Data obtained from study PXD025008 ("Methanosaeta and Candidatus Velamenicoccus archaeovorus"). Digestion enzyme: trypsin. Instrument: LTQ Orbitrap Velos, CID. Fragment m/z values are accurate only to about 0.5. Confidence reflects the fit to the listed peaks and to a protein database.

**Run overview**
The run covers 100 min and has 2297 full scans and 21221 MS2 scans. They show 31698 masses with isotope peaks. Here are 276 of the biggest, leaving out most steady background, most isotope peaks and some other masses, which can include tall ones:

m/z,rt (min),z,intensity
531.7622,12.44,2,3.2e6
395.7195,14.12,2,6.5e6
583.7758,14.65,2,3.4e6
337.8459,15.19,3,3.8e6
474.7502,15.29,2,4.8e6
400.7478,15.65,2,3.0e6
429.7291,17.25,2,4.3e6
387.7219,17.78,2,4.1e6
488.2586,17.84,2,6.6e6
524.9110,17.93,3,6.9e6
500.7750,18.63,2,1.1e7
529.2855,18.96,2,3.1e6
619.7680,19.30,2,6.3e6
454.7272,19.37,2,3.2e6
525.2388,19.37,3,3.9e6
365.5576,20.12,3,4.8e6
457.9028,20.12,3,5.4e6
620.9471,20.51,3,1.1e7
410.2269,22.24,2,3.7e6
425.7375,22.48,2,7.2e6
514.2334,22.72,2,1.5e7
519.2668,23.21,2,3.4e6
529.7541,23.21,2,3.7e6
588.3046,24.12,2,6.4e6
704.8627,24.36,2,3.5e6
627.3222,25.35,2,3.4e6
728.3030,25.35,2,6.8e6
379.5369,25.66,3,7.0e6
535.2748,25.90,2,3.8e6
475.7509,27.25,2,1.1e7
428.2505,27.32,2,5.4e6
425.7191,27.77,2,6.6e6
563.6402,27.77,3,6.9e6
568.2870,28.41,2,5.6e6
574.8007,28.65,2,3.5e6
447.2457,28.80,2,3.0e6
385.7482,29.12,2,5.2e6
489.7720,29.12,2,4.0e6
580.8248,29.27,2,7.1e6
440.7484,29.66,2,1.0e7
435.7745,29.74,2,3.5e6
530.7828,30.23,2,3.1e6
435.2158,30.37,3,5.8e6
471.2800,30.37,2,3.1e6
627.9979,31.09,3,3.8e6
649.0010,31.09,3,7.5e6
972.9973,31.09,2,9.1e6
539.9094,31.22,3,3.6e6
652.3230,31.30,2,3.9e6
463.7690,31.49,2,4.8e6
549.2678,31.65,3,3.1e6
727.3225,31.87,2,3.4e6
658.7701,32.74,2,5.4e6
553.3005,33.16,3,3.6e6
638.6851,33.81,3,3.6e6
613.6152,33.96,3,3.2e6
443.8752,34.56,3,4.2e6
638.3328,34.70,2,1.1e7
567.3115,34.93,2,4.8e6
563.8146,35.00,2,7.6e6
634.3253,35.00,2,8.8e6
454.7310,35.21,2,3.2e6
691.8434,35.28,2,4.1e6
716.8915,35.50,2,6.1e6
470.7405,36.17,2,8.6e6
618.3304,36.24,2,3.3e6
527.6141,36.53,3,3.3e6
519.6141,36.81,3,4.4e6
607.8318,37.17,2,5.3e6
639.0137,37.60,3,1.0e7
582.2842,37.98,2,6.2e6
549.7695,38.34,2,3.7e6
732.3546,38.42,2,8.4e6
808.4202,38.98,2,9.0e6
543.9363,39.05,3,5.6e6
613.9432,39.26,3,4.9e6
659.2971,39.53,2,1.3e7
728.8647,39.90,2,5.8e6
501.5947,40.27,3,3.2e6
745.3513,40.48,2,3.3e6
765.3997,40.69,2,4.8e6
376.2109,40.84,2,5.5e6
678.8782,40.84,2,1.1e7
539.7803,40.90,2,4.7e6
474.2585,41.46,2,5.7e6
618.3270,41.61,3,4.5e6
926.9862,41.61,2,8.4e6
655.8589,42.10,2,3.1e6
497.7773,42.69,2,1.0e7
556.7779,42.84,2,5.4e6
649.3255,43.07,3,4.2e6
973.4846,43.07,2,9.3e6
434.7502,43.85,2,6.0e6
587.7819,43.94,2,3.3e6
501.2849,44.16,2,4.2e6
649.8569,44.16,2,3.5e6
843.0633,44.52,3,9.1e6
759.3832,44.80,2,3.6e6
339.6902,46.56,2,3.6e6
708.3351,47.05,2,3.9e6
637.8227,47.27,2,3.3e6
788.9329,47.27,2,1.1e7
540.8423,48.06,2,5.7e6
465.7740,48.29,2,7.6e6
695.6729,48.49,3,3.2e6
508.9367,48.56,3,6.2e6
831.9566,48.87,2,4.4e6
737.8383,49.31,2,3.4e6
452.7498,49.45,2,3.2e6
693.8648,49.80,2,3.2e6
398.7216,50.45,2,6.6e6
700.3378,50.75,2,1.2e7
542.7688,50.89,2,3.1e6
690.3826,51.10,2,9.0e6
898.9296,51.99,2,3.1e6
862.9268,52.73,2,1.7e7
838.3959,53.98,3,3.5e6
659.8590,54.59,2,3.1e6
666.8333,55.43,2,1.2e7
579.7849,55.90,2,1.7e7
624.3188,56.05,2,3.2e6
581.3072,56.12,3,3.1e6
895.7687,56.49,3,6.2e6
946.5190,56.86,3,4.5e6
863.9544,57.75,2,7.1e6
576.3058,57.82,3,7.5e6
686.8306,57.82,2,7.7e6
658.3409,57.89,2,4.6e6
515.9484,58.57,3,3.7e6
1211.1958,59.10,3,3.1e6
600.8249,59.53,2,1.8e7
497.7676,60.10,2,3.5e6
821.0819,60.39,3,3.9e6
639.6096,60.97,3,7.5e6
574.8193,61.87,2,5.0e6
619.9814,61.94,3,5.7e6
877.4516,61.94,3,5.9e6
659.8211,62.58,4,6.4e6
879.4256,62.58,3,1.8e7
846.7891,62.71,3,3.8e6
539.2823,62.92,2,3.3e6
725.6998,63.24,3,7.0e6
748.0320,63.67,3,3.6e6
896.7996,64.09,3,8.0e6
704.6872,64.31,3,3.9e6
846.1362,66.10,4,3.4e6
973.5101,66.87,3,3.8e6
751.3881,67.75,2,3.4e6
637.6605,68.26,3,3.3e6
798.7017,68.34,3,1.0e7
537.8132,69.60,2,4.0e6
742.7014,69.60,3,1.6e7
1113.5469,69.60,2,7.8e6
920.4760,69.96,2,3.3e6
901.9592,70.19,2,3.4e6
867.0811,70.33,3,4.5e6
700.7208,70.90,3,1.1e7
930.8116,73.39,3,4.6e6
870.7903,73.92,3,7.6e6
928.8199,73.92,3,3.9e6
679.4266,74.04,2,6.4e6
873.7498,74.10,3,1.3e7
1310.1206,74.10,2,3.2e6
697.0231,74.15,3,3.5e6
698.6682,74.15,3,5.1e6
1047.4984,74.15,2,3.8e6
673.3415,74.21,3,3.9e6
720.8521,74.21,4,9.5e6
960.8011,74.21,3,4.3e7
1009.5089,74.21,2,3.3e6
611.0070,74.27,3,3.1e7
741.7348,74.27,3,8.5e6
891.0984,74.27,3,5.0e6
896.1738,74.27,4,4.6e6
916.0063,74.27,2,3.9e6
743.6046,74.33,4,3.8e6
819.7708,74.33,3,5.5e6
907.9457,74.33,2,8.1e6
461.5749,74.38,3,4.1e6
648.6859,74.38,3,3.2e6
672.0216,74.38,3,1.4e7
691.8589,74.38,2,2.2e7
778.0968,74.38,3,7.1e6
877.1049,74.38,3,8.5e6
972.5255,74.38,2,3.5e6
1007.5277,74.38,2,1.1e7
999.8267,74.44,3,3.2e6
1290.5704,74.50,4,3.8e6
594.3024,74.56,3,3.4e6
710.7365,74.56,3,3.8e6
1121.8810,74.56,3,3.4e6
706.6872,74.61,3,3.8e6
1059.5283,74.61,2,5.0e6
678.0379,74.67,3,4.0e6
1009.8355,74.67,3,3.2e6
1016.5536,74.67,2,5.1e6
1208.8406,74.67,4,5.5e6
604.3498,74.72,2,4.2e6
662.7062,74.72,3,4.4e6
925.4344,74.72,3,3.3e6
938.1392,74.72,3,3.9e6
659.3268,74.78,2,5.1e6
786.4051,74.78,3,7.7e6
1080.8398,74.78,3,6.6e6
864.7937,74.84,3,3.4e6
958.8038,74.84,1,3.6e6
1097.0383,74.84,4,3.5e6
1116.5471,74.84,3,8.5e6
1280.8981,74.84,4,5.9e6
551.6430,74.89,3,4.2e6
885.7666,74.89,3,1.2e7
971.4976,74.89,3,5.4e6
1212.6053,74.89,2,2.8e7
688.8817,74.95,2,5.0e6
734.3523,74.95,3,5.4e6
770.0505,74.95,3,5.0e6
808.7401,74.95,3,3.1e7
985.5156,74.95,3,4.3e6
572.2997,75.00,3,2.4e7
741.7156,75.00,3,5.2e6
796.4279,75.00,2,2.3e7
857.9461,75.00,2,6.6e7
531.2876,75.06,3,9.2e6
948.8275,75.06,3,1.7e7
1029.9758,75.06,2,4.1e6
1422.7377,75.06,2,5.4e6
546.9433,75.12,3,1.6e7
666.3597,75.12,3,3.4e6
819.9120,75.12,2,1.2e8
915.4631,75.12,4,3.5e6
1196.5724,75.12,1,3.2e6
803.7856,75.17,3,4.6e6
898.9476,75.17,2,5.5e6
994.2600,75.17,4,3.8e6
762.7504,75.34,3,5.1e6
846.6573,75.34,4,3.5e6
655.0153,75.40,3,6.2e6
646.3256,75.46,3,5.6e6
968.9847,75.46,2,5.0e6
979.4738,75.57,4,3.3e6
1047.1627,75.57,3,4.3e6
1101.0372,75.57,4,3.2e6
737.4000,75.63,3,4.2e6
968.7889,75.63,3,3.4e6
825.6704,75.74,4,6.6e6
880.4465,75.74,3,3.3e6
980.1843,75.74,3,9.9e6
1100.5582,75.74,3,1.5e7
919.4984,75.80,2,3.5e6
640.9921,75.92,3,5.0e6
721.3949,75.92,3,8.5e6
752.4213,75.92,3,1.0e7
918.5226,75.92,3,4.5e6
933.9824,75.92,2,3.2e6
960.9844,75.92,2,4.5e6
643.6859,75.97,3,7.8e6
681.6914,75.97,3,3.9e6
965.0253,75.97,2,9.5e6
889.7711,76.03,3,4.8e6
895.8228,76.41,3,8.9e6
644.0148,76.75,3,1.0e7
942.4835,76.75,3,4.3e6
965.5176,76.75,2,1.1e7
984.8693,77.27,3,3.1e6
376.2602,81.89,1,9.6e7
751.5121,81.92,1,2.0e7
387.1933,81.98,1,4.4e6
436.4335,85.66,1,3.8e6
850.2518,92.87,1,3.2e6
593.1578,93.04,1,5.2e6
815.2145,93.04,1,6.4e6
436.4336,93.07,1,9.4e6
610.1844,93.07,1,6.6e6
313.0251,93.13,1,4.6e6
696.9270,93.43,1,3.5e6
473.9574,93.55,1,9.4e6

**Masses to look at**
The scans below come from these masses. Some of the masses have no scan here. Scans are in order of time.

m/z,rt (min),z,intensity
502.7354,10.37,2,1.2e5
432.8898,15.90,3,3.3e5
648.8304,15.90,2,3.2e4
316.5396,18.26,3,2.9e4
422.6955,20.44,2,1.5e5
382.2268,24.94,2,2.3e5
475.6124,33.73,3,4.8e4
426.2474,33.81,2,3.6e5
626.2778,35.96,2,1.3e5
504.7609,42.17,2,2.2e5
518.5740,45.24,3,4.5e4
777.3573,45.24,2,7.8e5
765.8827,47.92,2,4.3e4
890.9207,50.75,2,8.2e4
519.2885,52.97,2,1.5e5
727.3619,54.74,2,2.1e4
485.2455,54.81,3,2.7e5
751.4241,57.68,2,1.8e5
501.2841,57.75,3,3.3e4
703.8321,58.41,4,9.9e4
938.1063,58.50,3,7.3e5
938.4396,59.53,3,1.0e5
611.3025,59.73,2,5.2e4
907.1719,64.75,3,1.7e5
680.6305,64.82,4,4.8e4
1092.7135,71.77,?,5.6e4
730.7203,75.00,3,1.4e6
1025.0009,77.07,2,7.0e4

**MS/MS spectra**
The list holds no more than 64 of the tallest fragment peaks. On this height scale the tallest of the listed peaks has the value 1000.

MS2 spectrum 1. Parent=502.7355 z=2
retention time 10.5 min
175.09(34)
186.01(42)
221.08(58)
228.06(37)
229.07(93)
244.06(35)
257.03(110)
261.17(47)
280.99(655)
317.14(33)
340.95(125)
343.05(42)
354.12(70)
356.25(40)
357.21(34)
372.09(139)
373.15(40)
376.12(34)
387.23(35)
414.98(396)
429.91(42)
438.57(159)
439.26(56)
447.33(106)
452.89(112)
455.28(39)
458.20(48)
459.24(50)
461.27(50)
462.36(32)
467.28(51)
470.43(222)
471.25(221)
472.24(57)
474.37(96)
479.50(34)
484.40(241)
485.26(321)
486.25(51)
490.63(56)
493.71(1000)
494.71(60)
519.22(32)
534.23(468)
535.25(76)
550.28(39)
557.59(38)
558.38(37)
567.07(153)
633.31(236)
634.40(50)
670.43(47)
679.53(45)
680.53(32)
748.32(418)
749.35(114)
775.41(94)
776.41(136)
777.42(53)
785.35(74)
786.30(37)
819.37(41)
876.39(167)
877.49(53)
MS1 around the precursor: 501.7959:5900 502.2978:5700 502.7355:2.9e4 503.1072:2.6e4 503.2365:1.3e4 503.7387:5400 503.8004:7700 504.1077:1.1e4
Rank 1: GAGADVSADGGK (99%)
Peak annotations:
| m/z | ion |
|---|---|
| 229.07 | a4 |
| 257.03 | b4 |
| 261.17 | y3 |
| 317.14 | y7(2+) |
| 354.12 | b5-H2O |
| 372.09 | b5 |
| 373.15 | b5 isotope |
| 376.12 | y4 |
| 438.57 | y10(2+) |
| 447.33 | y5 |
| 471.25 | b6 |
| 472.24 | b6 isotope |
| 474.37 | y11(2+) |
| 493.71 | parent-H2O(2+) |
| 534.23 | y6 |
| 535.25 | y6 isotope |
| 633.31 | y7 |
| 634.40 | y7 isotope |
| 748.32 | y8 |
| 749.35 | y8 isotope |
| 819.37 | y9 |
| 876.39 | y10 |
| 877.49 | y10 isotope |

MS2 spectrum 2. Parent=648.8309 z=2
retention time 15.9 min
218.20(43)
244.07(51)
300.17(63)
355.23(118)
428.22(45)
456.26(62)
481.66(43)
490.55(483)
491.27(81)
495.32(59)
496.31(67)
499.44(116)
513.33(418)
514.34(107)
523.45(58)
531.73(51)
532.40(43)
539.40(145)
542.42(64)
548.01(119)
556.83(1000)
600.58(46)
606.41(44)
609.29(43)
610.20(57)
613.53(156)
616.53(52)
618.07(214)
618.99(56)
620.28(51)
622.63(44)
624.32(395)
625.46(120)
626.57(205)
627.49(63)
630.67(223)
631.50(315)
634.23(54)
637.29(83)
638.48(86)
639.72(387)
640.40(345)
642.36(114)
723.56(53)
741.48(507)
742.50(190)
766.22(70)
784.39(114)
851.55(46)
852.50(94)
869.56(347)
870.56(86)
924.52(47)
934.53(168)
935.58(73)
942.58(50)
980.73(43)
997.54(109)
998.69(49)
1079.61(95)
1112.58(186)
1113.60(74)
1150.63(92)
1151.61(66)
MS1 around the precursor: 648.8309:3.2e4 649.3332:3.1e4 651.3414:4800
Rank 1: ALDQQVEGTHAK (99%)
Peak annotations:
| m/z | ion |
|---|---|
| 218.20 | y2 |
| 300.17 | b3 |
| 355.23 | y3 |
| 428.22 | b4 |
| 456.26 | y4 |
| 495.32 | y5-H2O |
| 496.31 | y5-NH3 |
| 499.44 | y9(2+) |
| 513.33 | y5 |
| 514.34 | y5 isotope |
| 539.40 | b5-NH3 |
| 548.01 | y10-H2O(2+) |
| 556.83 | y10(2+) |
| 613.53 | y11(2+) |
| 637.29 | b6-H2O |
| 639.72 | parent-H2O(2+) |
| 642.36 | y6 |
| 723.56 | y7-H2O |
| 741.48 | y7 |
| 742.50 | y7 isotope |
| 784.39 | b7 |
| 851.55 | y8-H2O |
| 852.50 | y8-NH3 |
| 869.56 | y8 |
| 870.56 | y8 isotope |
| 924.52 | b9-H2O |
| 942.58 | b9 |
| 997.54 | y9 |
| 998.69 | y9 isotope |
| 1079.61 | b10 |
| 1112.58 | y10 |
| 1113.60 | y10 isotope |
| 1150.63 | b11 |
| 1151.61 | b11 isotope |

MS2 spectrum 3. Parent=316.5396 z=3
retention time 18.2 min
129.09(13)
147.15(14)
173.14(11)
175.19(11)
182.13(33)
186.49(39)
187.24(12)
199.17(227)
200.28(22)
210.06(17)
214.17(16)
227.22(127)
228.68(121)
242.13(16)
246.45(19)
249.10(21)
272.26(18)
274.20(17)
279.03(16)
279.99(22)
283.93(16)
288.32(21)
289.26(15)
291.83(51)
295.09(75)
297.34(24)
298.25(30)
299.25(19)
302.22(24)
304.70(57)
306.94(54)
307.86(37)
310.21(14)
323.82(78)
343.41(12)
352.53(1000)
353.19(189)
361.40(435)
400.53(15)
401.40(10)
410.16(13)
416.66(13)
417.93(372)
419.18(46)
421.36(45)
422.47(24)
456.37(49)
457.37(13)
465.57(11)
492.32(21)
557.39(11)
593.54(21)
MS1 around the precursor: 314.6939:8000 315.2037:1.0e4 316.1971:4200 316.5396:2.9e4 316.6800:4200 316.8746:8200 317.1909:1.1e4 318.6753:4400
Rank 1: LIQHPLVK (99%)
Peak annotations:
| m/z | ion |
|---|---|
| 199.17 | a2 |
| 227.22 | b2 |
| 228.68 | y4(2+) |
| 297.34 | y5(2+) |
| 361.40 | y6(2+) |
| 417.93 | y7(2+) |
| 456.37 | y4 |
| 457.37 | y4 isotope |
| 492.32 | b4 |
| 593.54 | y5 |

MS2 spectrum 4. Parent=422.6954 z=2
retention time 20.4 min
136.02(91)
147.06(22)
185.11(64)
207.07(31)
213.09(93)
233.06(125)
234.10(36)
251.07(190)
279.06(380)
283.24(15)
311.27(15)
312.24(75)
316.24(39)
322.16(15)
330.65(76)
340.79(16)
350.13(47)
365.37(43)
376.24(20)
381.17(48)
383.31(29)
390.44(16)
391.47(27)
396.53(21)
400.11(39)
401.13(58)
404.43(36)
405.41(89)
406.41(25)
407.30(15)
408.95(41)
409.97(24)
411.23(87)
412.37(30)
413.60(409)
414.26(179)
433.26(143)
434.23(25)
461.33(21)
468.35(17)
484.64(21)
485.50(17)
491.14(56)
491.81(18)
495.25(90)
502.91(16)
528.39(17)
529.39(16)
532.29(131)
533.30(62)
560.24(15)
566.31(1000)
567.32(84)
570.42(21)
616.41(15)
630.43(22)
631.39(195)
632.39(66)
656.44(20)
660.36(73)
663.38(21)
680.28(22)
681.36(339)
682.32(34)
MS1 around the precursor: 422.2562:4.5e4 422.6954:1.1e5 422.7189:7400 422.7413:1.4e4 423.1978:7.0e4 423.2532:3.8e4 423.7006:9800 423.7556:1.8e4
Rank 1: YDANFSK (99%)
Peak annotations:
| m/z | ion |
|---|---|
| 147.06 | y1 |
| 234.10 | y2 |
| 251.07 | a2 |
| 279.06 | b2 |
| 350.13 | b3 |
| 381.17 | y3 |
| 413.60 | parent-H2O(2+) |
| 495.25 | y4 |
| 566.31 | y5 |
| 567.32 | y5 isotope |
| 663.38 | y6-H2O |
| 680.28 | b6-H2O |
| 681.36 | y6 |
| 682.32 | y6 isotope |

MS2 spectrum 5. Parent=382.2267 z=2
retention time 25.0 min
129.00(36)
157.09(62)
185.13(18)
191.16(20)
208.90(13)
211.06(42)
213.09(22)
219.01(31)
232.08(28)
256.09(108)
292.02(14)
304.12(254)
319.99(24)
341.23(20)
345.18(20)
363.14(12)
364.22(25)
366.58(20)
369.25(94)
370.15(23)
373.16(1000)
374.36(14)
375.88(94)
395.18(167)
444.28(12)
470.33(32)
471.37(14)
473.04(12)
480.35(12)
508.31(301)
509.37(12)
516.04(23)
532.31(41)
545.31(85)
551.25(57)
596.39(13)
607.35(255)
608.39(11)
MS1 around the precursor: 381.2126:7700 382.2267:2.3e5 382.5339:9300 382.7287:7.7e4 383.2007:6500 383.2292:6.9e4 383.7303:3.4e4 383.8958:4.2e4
Rank 1: GVVIYGR (95%)
Peak annotations:
| m/z | ion |
|---|---|
| 129.00 | a2 |
| 232.08 | y2 |
| 256.09 | b3 |
| 304.12 | y5(2+) |
| 369.25 | b4 |
| 370.15 | b4 isotope |
| 373.16 | parent-H2O(2+) |
| 395.18 | y3 |
| 508.31 | y4 |
| 509.37 | y4 isotope |
| 532.31 | b5 |
| 607.35 | y5 |
| 608.39 | y5 isotope |

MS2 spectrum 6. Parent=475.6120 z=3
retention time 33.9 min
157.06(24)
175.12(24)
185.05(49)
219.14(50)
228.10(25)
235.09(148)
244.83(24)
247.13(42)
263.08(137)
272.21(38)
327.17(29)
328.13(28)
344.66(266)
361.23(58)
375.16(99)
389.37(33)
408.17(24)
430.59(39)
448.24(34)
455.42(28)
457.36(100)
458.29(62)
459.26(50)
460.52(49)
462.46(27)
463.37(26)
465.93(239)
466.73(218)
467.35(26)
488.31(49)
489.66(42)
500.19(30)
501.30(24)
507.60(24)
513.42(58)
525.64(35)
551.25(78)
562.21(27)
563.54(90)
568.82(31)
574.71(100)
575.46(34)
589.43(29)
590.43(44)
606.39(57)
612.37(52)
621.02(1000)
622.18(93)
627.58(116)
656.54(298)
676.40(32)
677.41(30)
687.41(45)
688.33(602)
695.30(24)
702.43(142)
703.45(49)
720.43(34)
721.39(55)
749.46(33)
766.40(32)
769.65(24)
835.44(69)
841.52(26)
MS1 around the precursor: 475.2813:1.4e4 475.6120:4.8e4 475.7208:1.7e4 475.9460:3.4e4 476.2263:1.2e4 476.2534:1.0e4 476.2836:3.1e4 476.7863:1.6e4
Rank 1: IADGKVPANAILSR (60%) / another sequence or form (40%)
Peak annotations:
| m/z | ion |
|---|---|
| 175.12 | y1 |
| 185.05 | b2 |
| 272.21 | a3 |
| 375.16 | y3 |
| 457.36 | a5 |
| 488.31 | y4 |
| 563.54 | y11(2+) |
| 621.02 | y12(2+) |
| 656.54 | y13(2+) |
| 841.52 | y8 |

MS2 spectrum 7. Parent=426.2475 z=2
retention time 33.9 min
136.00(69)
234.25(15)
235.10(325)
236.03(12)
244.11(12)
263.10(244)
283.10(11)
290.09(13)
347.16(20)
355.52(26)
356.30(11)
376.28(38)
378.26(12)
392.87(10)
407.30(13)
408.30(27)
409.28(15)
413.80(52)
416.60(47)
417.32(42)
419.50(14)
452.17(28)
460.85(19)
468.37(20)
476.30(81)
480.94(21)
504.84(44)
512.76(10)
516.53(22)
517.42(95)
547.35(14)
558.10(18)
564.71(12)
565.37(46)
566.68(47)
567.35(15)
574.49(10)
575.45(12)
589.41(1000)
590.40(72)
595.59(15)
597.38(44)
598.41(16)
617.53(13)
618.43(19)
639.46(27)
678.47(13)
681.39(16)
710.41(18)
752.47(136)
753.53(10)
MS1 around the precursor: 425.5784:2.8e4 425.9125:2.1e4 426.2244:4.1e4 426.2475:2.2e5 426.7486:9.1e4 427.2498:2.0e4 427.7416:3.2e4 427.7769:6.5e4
Rank 1: VYLELSK (99%)
Peak annotations:
| m/z | ion |
|---|---|
| 136.00 | Imm-Y |
| 235.10 | a2 |
| 263.10 | b2 |
| 347.16 | y3 |
| 376.28 | b3 |
| 417.32 | parent-H2O(2+) |
| 476.30 | y4 |
| 589.41 | y5 |
| 752.47 | y6 |
| 753.53 | y6 isotope |

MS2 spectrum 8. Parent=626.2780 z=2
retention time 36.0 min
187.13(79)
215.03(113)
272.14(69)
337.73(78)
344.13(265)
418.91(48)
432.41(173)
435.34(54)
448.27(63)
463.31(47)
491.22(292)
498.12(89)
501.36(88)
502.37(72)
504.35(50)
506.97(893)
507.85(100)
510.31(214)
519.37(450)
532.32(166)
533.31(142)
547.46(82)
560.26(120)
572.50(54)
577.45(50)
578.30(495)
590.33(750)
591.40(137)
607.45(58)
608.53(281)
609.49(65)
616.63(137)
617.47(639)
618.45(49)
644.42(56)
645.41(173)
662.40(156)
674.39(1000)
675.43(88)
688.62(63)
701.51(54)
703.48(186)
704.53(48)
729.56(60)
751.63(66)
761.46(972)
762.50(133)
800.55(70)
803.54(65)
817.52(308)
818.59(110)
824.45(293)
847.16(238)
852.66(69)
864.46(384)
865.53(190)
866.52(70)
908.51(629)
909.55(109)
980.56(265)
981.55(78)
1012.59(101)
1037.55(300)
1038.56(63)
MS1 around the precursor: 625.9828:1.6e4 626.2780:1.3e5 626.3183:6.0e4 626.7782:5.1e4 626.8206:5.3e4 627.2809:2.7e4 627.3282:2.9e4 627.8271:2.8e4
Rank 1: DVEFSPEDASR (99%)
Peak annotations:
| m/z | ion |
|---|---|
| 187.13 | a2 |
| 215.03 | b2 |
| 337.73 | y6(2+) |
| 344.13 | b3 |
| 448.27 | y4 |
| 463.31 | a4 |
| 491.22 | b4 |
| 510.31 | y9-H2O(2+) |
| 519.37 | y9(2+) |
| 560.26 | y5-NH3 or b5-H2O |
| 577.45 | y5 |
| 578.30 | b5 |
| 617.47 | parent-H2O(2+) |
| 674.39 | y6 |
| 761.46 | y7 |
| 762.50 | y7 isotope |
| 908.51 | y8 |
| 909.55 | y8 isotope |
| 1037.55 | y9 |
| 1038.56 | y9 isotope |

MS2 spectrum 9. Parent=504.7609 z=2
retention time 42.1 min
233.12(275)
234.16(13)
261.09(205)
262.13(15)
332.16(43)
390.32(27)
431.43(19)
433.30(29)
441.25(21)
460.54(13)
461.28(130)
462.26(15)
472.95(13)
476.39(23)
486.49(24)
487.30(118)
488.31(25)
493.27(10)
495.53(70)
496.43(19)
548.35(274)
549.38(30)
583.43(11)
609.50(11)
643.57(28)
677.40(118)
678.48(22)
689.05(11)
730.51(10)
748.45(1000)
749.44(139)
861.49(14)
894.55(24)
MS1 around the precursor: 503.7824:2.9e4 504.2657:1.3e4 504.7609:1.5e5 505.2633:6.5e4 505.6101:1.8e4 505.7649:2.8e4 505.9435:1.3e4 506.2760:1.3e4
Rank 1: FIAEPFER (99%)
Peak annotations:
| m/z | ion |
|---|---|
| 233.12 | a2 |
| 261.09 | b2 |
| 332.16 | b3 |
| 461.28 | b4 |
| 462.26 | b4 isotope |
| 548.35 | y4 |
| 549.38 | y4 isotope |
| 677.40 | y5 |
| 678.48 | y5 isotope |
| 748.45 | y6 |
| 749.44 | y6 isotope |

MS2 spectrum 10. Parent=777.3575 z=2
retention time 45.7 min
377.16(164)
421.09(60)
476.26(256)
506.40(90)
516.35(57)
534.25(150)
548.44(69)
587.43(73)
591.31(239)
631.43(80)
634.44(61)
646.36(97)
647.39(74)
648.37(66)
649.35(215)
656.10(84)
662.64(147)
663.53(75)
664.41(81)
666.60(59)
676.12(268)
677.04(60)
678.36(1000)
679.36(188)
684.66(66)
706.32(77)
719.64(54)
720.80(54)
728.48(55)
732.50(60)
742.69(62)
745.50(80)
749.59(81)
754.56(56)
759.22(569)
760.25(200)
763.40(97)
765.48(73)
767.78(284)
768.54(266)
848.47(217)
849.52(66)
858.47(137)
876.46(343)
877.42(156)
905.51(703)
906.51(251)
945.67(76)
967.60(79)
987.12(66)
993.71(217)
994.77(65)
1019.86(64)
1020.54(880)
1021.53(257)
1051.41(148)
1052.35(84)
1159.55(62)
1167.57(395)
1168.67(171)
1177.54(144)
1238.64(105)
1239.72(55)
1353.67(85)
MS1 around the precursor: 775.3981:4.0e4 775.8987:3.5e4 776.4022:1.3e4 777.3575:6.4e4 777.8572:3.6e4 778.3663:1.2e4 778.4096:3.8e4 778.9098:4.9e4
Rank 1: ISDAFDGAVSDVSDR (99%)
Peak annotations:
| m/z | ion |
|---|---|
| 377.16 | y3 |
| 476.26 | y4 |
| 506.40 | a5 |
| 516.35 | b5-H2O |
| 534.25 | b5 |
| 591.31 | y5 |
| 631.43 | b6-H2O |
| 649.35 | b6 |
| 678.36 | y6 |
| 679.36 | y6 isotope |
| 706.32 | b7 |
| 848.47 | y8 |
| 849.52 | y8 isotope |
| 858.47 | b9-H2O |
| 876.46 | b9 |
| 877.42 | b9 isotope |
| 905.51 | y9 |
| 906.51 | y9 isotope |
| 1020.54 | y10 |
| 1021.53 | y10 isotope |
| 1159.55 | b12-H2O |
| 1167.57 | y11 |
| 1168.67 | y11 isotope |
| 1177.54 | b12 |
| 1238.64 | y12 |
| 1239.72 | y12 isotope |
| 1353.67 | y13 |

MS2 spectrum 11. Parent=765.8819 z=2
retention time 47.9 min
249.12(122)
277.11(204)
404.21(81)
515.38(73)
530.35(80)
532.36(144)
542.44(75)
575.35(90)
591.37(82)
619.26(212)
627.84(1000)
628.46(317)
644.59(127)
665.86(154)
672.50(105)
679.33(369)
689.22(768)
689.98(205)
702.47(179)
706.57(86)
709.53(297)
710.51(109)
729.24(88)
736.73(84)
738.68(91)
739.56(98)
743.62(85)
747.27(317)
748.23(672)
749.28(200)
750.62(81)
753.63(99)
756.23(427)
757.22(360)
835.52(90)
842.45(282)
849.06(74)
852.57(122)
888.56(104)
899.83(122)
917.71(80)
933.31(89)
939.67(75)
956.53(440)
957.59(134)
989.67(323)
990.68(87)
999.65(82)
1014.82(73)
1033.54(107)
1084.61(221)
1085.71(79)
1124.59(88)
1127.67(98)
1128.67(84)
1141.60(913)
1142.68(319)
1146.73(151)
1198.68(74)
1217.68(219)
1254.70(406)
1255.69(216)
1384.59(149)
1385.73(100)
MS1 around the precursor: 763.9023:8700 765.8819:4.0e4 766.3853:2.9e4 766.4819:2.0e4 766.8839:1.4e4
Rank 1: IYIGQNYFQQEK (99%)
Peak annotations:
| m/z | ion |
|---|---|
| 249.12 | a2 |
| 277.11 | b2 |
| 404.21 | y3 |
| 515.38 | y4-NH3 |
| 532.36 | y4 |
| 575.35 | b5 |
| 627.84 | y10(2+) |
| 679.33 | y5 |
| 709.53 | y11(2+) |
| 835.52 | b7-NH3 |
| 842.45 | y6 |
| 852.57 | b7 |
| 939.67 | y7-NH3 |
| 956.53 | y7 |
| 957.59 | y7 isotope |
| 999.65 | b8 |
| 1084.61 | y8 |
| 1085.71 | y8 isotope |
| 1124.59 | y9-NH3 |
| 1127.67 | b9 |
| 1128.67 | b9 isotope |
| 1141.60 | y9 |
| 1142.68 | y9 isotope |
| 1254.70 | y10 |
| 1255.69 | b10 |
| 1384.59 | b11 |
| 1385.73 | b11 isotope |

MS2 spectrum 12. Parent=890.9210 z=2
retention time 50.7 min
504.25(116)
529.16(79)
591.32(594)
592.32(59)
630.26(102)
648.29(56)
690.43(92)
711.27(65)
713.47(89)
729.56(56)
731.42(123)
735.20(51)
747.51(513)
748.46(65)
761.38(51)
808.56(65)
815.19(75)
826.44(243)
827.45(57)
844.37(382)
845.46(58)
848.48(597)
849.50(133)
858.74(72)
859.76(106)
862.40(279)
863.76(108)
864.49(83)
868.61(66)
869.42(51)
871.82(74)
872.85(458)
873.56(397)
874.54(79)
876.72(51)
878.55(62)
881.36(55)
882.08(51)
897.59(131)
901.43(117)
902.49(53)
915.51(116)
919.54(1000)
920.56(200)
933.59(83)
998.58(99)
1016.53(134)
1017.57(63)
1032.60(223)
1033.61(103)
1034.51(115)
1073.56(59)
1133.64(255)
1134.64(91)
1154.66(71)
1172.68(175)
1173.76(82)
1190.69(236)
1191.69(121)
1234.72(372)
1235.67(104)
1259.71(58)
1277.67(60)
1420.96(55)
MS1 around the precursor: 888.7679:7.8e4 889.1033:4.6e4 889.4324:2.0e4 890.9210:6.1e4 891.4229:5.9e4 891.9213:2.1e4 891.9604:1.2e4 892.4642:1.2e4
Rank 1: DGSTWTTIATGVSNENK (99%)
Peak annotations:
| m/z | ion |
|---|---|
| 504.25 | y4 |
| 529.16 | b5-H2O |
| 591.32 | y5 |
| 592.32 | y5 isotope |
| 630.26 | b6-H2O |
| 648.29 | b6 |
| 690.43 | y6 |
| 731.42 | b7-H2O |
| 747.51 | y7 |
| 748.46 | y7 isotope |
| 844.37 | b8-H2O |
| 848.48 | y8 |
| 849.50 | y8 isotope |
| 862.40 | b8 |
| 882.08 | parent-H2O(2+) |
| 901.43 | y9-H2O |
| 915.51 | b9-H2O |
| 919.54 | y9 |
| 920.56 | y9 isotope |
| 933.59 | b9 |
| 1016.53 | b10-H2O |
| 1017.57 | b10-H2O isotope |
| 1032.60 | y10 |
| 1033.61 | y10 isotope |
| 1034.51 | b10 |
| 1073.56 | b11-H2O |
| 1133.64 | y11 |
| 1134.64 | y11 isotope |
| 1172.68 | b12-H2O |
| 1173.76 | b12-H2O isotope |
| 1190.69 | b12 |
| 1191.69 | b12 isotope |
| 1234.72 | y12 |
| 1235.67 | y12 isotope |
| 1259.71 | b13-H2O |
| 1277.67 | b13 |

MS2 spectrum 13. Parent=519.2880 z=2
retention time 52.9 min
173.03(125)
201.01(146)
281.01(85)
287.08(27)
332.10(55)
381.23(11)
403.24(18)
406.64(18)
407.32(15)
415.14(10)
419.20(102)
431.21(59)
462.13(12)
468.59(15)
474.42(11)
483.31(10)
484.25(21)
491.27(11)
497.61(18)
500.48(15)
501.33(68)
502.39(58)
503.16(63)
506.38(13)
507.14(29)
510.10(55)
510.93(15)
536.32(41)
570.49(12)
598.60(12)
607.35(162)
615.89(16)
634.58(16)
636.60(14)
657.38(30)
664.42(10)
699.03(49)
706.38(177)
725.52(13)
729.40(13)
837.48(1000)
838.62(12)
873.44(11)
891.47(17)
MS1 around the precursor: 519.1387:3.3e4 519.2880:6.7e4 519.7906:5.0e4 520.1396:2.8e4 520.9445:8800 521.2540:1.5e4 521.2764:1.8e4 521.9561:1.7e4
Rank 1: TVMVAEFLK (99%)
Peak annotations:
| m/z | ion |
|---|---|
| 173.03 | a2 |
| 201.01 | b2 |
| 332.10 | b3 |
| 419.20 | y7(2+) |
| 431.21 | b4 |
| 484.25 | b5-H2O |
| 536.32 | y4 |
| 607.35 | y5 |
| 706.38 | y6 |
| 837.48 | y7 |
| 838.62 | y7 isotope |

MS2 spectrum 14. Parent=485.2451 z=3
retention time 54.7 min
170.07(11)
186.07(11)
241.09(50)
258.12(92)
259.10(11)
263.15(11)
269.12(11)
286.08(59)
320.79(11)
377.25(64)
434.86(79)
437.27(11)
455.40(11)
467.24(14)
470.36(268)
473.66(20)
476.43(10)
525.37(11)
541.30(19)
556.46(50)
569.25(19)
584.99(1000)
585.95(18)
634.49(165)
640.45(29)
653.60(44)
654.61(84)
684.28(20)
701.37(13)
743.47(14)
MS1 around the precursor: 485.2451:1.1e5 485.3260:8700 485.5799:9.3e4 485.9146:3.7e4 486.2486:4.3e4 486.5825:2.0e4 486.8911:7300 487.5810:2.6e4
Rank 1: WVGGWDIDLQHK (99%)
Peak annotations:
| m/z | ion |
|---|---|
| 258.12 | a2 |
| 286.08 | b2 |
| 377.25 | y6(2+) |
| 434.86 | y7(2+) |
| 556.46 | y9(2+) |
| 584.99 | y10(2+) |
| 634.49 | y11(2+) |
| 640.45 | y5 |
| 654.61 | b11(2+) |

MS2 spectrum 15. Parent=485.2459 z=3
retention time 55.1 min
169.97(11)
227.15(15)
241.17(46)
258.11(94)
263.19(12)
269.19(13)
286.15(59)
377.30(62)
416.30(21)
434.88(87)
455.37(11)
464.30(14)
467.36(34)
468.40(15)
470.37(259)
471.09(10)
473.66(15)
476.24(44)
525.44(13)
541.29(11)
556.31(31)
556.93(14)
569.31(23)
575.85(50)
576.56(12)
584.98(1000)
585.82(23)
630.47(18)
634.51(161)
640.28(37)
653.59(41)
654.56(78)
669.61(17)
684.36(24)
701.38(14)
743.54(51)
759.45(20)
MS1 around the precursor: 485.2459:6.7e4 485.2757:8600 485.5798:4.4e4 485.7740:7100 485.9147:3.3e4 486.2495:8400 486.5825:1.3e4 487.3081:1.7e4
Same precursor as scan 14 and at about the same time. Shared peaks include scan 14's b2, b11(2+), y5, y6(2+), y7(2+), y9(2+), y10(2+) and y11(2+).
Rank 1: WVGGWDIDLQHK (99%)
Peak annotations:
| m/z | ion |
|---|---|
| 258.11 | a2 |
| 286.15 | b2 |
| 377.30 | y6(2+) |
| 434.88 | y7(2+) |
| 556.31 | y9(2+) |
| 575.85 | y10-H2O(2+) |
| 584.98 | y10(2+) |
| 634.51 | y11(2+) |
| 640.28 | y5 |
| 654.56 | b11(2+) |

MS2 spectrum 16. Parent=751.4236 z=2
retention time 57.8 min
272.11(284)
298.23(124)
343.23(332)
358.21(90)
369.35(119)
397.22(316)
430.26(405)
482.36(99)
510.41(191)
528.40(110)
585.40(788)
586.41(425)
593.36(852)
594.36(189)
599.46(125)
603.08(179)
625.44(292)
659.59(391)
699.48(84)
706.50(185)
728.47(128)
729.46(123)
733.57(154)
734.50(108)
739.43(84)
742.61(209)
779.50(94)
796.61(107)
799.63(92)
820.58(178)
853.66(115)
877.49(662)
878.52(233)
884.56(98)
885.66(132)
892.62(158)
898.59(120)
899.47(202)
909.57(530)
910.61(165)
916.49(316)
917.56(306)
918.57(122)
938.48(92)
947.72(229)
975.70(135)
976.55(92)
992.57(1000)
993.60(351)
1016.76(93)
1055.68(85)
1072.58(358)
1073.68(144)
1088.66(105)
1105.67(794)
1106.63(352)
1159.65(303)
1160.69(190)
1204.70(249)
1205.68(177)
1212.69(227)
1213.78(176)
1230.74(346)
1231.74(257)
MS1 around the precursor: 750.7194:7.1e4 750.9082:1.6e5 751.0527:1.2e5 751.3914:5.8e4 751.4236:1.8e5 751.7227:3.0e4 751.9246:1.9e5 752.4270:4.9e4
Rank 1: LAIVLDGNIYSAPR (99%)
Peak annotations:
| m/z | ion |
|---|---|
| 272.11 | y2 |
| 298.23 | b3 |
| 343.23 | y3 |
| 369.35 | a4 |
| 397.22 | b4 |
| 430.26 | y4 |
| 482.36 | a5 |
| 510.41 | b5 |
| 593.36 | y5 |
| 594.36 | y5 isotope |
| 603.08 | y11(2+) |
| 625.44 | b6 |
| 659.59 | y12(2+) |
| 706.50 | y6 |
| 742.61 | parent-H2O(2+) |
| 779.50 | b8-NH3 |
| 796.61 | b8 |
| 820.58 | y7 |
| 877.49 | y8 |
| 878.52 | y8 isotope |
| 892.62 | b9-NH3 |
| 909.57 | b9 |
| 910.61 | b9 isotope |
| 992.57 | y9 |
| 993.60 | y9 isotope |
| 1055.68 | b10-NH3 |
| 1072.58 | b10 |
| 1073.68 | b10 isotope |
| 1105.67 | y10 |
| 1106.63 | y10 isotope |
| 1159.65 | b11 |
| 1160.69 | b11 isotope |
| 1204.70 | y11 |
| 1205.68 | y11 isotope |
| 1212.69 | b12-H2O |
| 1213.78 | b12-H2O isotope |
| 1230.74 | b12 |
| 1231.74 | b12 isotope |

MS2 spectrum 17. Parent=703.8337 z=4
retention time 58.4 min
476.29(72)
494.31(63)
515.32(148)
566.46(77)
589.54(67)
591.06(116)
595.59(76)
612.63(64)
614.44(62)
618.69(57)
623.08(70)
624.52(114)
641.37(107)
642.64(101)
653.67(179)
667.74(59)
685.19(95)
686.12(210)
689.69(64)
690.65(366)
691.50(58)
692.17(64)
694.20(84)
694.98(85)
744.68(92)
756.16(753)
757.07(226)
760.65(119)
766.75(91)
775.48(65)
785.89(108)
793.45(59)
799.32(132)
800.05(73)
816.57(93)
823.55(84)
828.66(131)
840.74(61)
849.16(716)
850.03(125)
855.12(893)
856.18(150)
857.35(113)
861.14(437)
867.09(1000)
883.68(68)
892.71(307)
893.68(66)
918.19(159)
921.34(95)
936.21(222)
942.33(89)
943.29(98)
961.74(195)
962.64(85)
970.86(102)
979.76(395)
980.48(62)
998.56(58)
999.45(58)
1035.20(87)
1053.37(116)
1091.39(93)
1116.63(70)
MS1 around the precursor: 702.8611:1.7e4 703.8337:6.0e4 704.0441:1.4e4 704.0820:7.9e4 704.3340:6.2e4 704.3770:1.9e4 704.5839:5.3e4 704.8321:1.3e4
Rank 1: DVDSQYFSSSWSNENHITTVGITPK (99%)
Peak annotations:
| m/z | ion |
|---|---|
| 515.32 | y5 |
| 591.06 | y11(2+) |
| 614.44 | y6 |
| 624.52 | y17(3+) |
| 653.67 | y18(3+) |
| 756.16 | y14(2+) |
| 816.57 | y8 |
| 828.66 | y22(3+) |
| 849.16 | y15(2+) |
| 855.12 | b7 |
| 856.18 | b7 isotope |
| 867.09 | y23(3+) |
| 892.71 | y16(2+) |
| 936.21 | y17(2+) |
| 942.33 | b8 or b16(2+) |
| 979.76 | y18(2+) |
| 1053.37 | y19(2+) |
| 1116.63 | b10 |

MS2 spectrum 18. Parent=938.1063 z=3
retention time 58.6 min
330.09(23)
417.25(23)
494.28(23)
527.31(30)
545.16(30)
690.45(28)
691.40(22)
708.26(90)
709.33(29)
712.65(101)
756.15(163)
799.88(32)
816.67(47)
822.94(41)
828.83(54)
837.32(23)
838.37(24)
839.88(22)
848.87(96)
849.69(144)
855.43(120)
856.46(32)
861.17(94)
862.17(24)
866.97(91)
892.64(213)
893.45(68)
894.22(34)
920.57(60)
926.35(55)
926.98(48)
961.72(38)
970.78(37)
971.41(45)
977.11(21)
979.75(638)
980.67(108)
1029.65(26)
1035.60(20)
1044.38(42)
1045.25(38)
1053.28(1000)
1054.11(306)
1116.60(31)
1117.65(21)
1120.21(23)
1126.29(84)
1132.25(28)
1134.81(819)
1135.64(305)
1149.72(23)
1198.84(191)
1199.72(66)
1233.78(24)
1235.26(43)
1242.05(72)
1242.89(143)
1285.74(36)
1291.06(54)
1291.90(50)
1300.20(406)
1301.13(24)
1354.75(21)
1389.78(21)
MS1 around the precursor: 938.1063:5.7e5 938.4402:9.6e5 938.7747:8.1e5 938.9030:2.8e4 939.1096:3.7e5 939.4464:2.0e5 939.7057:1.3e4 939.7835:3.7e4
Same neutral mass as scan 17, at another charge and at about the same time. Shared peaks include scan 17's b7, b10, y14(2+), y15(2+), y16(2+), y18(2+), y19(2+) and y23(3+).
Rank 1: DVDSQYFSSSWSNENHITTVGITPK (90%)
Peak annotations:
| m/z | ion |
|---|---|
| 330.09 | b3 |
| 417.25 | b4 |
| 545.16 | b5 |
| 708.26 | b6 |
| 709.33 | b6 isotope |
| 712.65 | y13(2+) |
| 756.15 | y14(2+) |
| 837.32 | b7-H2O |
| 838.37 | b7-NH3 |
| 848.87 | y15(2+) |
| 855.43 | b7 |
| 856.46 | b7 isotope |
| 861.17 | y23-H2O(3+) or y23-NH3(3+) |
| 866.97 | y23(3+) |
| 892.64 | y16(2+) |
| 979.75 | y18(2+) |
| 1053.28 | y19(2+) |
| 1116.60 | b10 |
| 1117.65 | b10 isotope |
| 1134.81 | y20(2+) |
| 1149.72 | b20(2+) |
| 1198.84 | y21(2+) |
| 1242.05 | y22(2+) |

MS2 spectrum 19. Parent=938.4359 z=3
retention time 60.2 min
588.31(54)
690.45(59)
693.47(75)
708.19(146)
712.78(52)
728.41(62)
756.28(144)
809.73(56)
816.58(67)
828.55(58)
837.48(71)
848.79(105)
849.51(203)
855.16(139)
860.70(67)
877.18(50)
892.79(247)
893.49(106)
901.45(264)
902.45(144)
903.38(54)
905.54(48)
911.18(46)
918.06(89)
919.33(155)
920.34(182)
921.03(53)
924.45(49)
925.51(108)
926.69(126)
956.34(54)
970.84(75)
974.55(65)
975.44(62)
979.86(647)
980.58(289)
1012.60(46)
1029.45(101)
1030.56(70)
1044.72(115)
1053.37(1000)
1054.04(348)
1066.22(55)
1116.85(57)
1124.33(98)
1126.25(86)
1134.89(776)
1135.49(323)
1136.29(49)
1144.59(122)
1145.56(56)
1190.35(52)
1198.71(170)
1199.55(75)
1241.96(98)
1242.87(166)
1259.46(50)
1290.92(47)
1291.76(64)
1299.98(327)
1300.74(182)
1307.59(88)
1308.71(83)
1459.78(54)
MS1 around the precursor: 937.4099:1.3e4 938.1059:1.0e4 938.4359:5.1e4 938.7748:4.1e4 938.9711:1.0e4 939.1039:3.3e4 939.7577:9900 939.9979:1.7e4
Compared with scan 17, this peptide measures about 0.98 Da heavier. Shared peaks include that scan's b7, y8, y14(2+), y15(2+), y16(2+), y18(2+) and y19(2+).
Rank 1: DVDSQYFSSSWSN[Deamidated]ENHITTVGITPK (50%) / DVDSQYFSSSWSNEN[Deamidated]HITTVGITPK (40%)
Peak annotations for the leading candidate:
| m/z | ion |
|---|---|
| 708.19 | b6 |
| 712.78 | y13(2+) |
| 756.28 | y14(2+) |
| 816.58 | y8 |
| 849.51 | y15(2+) |
| 855.16 | b7 |
| 892.79 | y16(2+) |
| 924.45 | b8-H2O |
| 979.86 | y18(2+) |
| 1029.45 | b9 |
| 1030.56 | b9 isotope |
| 1044.72 | y19-H2O(2+) |
| 1053.37 | y19(2+) |
| 1126.25 | y20-H2O(2+) |
| 1134.89 | y20(2+) |
| 1242.87 | y22(2+) |
| 1299.98 | y23(2+) |

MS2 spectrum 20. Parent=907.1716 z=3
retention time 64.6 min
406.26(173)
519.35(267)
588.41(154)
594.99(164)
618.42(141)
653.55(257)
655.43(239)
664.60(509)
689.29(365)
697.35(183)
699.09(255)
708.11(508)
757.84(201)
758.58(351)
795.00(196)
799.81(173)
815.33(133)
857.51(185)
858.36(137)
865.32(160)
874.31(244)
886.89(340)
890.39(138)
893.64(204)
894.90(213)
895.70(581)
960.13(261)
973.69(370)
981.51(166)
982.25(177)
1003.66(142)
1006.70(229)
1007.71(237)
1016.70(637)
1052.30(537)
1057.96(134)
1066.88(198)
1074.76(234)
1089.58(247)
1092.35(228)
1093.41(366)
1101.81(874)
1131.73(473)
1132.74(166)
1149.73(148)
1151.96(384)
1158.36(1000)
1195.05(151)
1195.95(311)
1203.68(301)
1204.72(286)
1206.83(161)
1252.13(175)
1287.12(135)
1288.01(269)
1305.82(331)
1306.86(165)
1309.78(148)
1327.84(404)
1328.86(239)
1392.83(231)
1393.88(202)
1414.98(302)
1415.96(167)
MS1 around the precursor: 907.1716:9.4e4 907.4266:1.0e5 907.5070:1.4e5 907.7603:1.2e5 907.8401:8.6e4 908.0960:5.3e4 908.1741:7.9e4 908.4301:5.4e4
Rank 1: IFNKFEQVSLVSPVGTGGTGLGLSIAK (99%)
Peak annotations:
| m/z | ion |
|---|---|
| 588.41 | y6 |
| 653.55 | b11(2+) |
| 664.60 | y15(2+) |
| 699.09 | y16-H2O(2+) |
| 708.11 | y16(2+) |
| 757.84 | y17(2+) |
| 758.58 | y8 |
| 795.00 | b14(2+) |
| 857.51 | y19(2+) |
| 874.31 | b16(2+) |
| 893.64 | b17-H2O(2+) |
| 973.69 | y11 |
| 981.51 | b19(2+) |
| 1006.70 | b8 |
| 1066.88 | b21(2+) |
| 1074.76 | y12 |
| 1131.73 | y13 |
| 1132.74 | y13 isotope |
| 1151.96 | b23(2+) |
| 1206.83 | b10 |
| 1305.82 | b11 |
| 1306.86 | b11 isotope |
| 1327.84 | y15 |
| 1328.86 | y15 isotope |
| 1392.83 | b12 |
| 1393.88 | b12 isotope |
| 1414.98 | y16 |
| 1415.96 | y16 isotope |

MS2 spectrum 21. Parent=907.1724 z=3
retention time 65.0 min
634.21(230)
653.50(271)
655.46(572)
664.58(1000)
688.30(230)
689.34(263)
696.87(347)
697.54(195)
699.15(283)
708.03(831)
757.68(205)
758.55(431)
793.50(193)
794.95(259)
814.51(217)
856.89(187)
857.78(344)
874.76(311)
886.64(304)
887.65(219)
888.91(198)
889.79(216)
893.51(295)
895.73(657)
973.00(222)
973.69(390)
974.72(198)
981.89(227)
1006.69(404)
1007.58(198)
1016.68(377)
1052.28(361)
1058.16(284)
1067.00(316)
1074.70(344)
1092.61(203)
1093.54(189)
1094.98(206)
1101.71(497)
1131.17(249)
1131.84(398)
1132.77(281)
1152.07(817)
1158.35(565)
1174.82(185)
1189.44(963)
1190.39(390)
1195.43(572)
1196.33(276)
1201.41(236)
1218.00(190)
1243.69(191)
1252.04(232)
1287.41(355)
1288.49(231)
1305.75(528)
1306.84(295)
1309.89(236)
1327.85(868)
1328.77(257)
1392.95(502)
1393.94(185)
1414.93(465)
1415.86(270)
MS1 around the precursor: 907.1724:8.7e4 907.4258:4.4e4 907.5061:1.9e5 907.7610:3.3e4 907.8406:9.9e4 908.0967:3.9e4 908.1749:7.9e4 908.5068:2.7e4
Same precursor as scan 20 and at about the same time. Recurring here: that scan's y12, y13, y15, y15(2+), y16, y16(2+), y17(2+) and y19(2+).
Rank 1: IFNKFEQVSLVSPVGTGGTGLGLSIAK (99%)
Peak annotations:
| m/z | ion |
|---|---|
| 653.50 | b11(2+) |
| 664.58 | y15(2+) |
| 699.15 | y16-H2O(2+) |
| 708.03 | y16(2+) |
| 757.68 | y17(2+) |
| 758.55 | y8 |
| 794.95 | b14(2+) |
| 857.78 | y19(2+) |
| 973.69 | y11 |
| 974.72 | y11 isotope |
| 981.89 | b19(2+) |
| 1006.69 | b8 |
| 1007.58 | b8 isotope |
| 1067.00 | b21(2+) |
| 1074.70 | y12 |
| 1131.84 | y13 |
| 1132.77 | y13 isotope |
| 1152.07 | b23(2+) |
| 1195.43 | b24(2+) |
| 1252.04 | b25(2+) |
| 1287.41 | b26(2+) |
| 1305.75 | b11 |
| 1306.84 | b11 isotope |
| 1309.89 | y15-H2O |
| 1327.85 | y15 |
| 1328.77 | y15 isotope |
| 1392.95 | b12 |
| 1393.94 | b12 isotope |
| 1414.93 | y16 |
| 1415.86 | y16 isotope |

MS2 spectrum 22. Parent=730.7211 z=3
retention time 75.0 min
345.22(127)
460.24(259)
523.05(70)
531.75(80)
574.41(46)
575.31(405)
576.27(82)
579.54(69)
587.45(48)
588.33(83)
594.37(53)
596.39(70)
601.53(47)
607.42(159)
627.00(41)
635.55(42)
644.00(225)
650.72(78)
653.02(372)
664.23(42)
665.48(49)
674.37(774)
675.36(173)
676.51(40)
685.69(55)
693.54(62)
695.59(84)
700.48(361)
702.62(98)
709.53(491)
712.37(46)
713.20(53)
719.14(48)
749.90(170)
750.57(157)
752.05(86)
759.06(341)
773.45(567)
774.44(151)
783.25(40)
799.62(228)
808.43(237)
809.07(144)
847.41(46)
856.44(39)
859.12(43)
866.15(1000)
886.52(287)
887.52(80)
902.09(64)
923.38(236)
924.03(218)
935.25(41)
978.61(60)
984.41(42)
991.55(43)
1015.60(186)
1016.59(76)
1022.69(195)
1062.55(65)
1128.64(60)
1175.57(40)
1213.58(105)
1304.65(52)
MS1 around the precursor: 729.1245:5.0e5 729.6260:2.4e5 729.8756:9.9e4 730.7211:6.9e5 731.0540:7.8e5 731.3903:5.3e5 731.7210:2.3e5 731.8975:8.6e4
Rank 1: IRESVFMQALELVVDDPTK (99%)
Peak annotations:
| m/z | ion |
|---|---|
| 345.22 | y3 |
| 460.24 | y4 |
| 531.75 | b9(2+) |
| 575.31 | y5 |
| 576.27 | y5 isotope |
| 588.33 | b10(2+) |
| 644.00 | b11-H2O(2+) |
| 653.02 | b11(2+) |
| 674.37 | y6 |
| 675.36 | y6 isotope |
| 700.48 | b12-H2O(2+) |
| 709.53 | b12(2+) |
| 749.90 | b13-H2O(2+) |
| 759.06 | b13(2+) |
| 773.45 | y7 |
| 774.44 | y7 isotope |
| 799.62 | b14-H2O(2+) |
| 808.43 | b14(2+) |
| 866.15 | b15(2+) |
| 886.52 | y8 |
| 887.52 | y8 isotope |
| 923.38 | b16(2+) |
| 991.55 | b8 |
| 1015.60 | y9 |
| 1016.59 | y9 isotope |
| 1022.69 | b18(2+) |
| 1062.55 | b9 |
| 1128.64 | y10 |
| 1175.57 | b10 |
| 1304.65 | b11 |

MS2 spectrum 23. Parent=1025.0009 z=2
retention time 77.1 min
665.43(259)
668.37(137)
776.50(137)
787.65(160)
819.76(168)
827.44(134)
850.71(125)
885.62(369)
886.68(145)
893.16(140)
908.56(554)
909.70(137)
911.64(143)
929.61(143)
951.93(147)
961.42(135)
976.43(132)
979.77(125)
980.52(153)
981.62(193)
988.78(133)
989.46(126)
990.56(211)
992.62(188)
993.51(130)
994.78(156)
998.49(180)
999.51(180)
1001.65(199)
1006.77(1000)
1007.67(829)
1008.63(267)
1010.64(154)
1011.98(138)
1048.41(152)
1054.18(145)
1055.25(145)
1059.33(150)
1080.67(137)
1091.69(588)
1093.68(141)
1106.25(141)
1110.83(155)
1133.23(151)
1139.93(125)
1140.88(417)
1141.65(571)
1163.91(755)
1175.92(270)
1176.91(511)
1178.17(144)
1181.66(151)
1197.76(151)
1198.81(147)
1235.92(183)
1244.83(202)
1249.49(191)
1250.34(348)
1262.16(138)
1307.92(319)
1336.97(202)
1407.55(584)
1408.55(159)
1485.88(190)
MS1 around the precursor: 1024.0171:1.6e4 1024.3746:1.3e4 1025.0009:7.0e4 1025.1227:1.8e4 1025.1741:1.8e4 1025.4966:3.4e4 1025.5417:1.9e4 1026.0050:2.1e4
Rank 1: SGEYYLTDVLGWLFGSNK (35%) / another sequence or form (65%)
Peak annotations:
| m/z | ion |
|---|---|
| 665.43 | y6 |
| 908.56 | y8 |
| 909.70 | y8 isotope |
| 929.61 | b8 |
| 981.62 | y17(2+) |
| 1141.65 | b10 |

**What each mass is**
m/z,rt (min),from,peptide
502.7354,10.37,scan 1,GAGADVSADGGK
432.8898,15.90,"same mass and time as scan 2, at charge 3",ALDQQVEGTHAK
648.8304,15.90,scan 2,ALDQQVEGTHAK
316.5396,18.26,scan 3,LIQHPLVK
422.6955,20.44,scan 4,YDANFSK
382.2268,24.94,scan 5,GVVIYGR
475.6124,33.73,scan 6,IADGKVPANAILSR (uncertain)
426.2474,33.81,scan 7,VYLELSK
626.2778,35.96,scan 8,DVEFSPEDASR
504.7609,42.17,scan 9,FIAEPFER
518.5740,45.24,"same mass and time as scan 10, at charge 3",ISDAFDGAVSDVSDR
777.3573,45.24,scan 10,ISDAFDGAVSDVSDR
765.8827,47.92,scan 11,IYIGQNYFQQEK
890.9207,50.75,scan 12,DGSTWTTIATGVSNENK
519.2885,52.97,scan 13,TVMVAEFLK
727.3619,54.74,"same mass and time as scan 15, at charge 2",WVGGWDIDLQHK
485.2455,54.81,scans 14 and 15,WVGGWDIDLQHK
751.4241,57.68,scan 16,LAIVLDGNIYSAPR
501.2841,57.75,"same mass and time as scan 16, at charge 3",LAIVLDGNIYSAPR
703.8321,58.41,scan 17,DVDSQYFSSSWSNENHITTVGITPK
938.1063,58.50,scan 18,DVDSQYFSSSWSNENHITTVGITPK
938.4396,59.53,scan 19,DVDSQYFSSSWSN[Deamidated]ENHITTVGITPK (site uncertain)
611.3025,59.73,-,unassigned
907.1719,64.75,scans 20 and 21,IFNKFEQVSLVSPVGTGGTGLGLSIAK
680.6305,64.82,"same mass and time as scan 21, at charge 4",IFNKFEQVSLVSPVGTGGTGLGLSIAK
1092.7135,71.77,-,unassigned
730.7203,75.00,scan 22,IRESVFMQALELVVDDPTK
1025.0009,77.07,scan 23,SGEYYLTDVLGWLFGSNK (only a guess)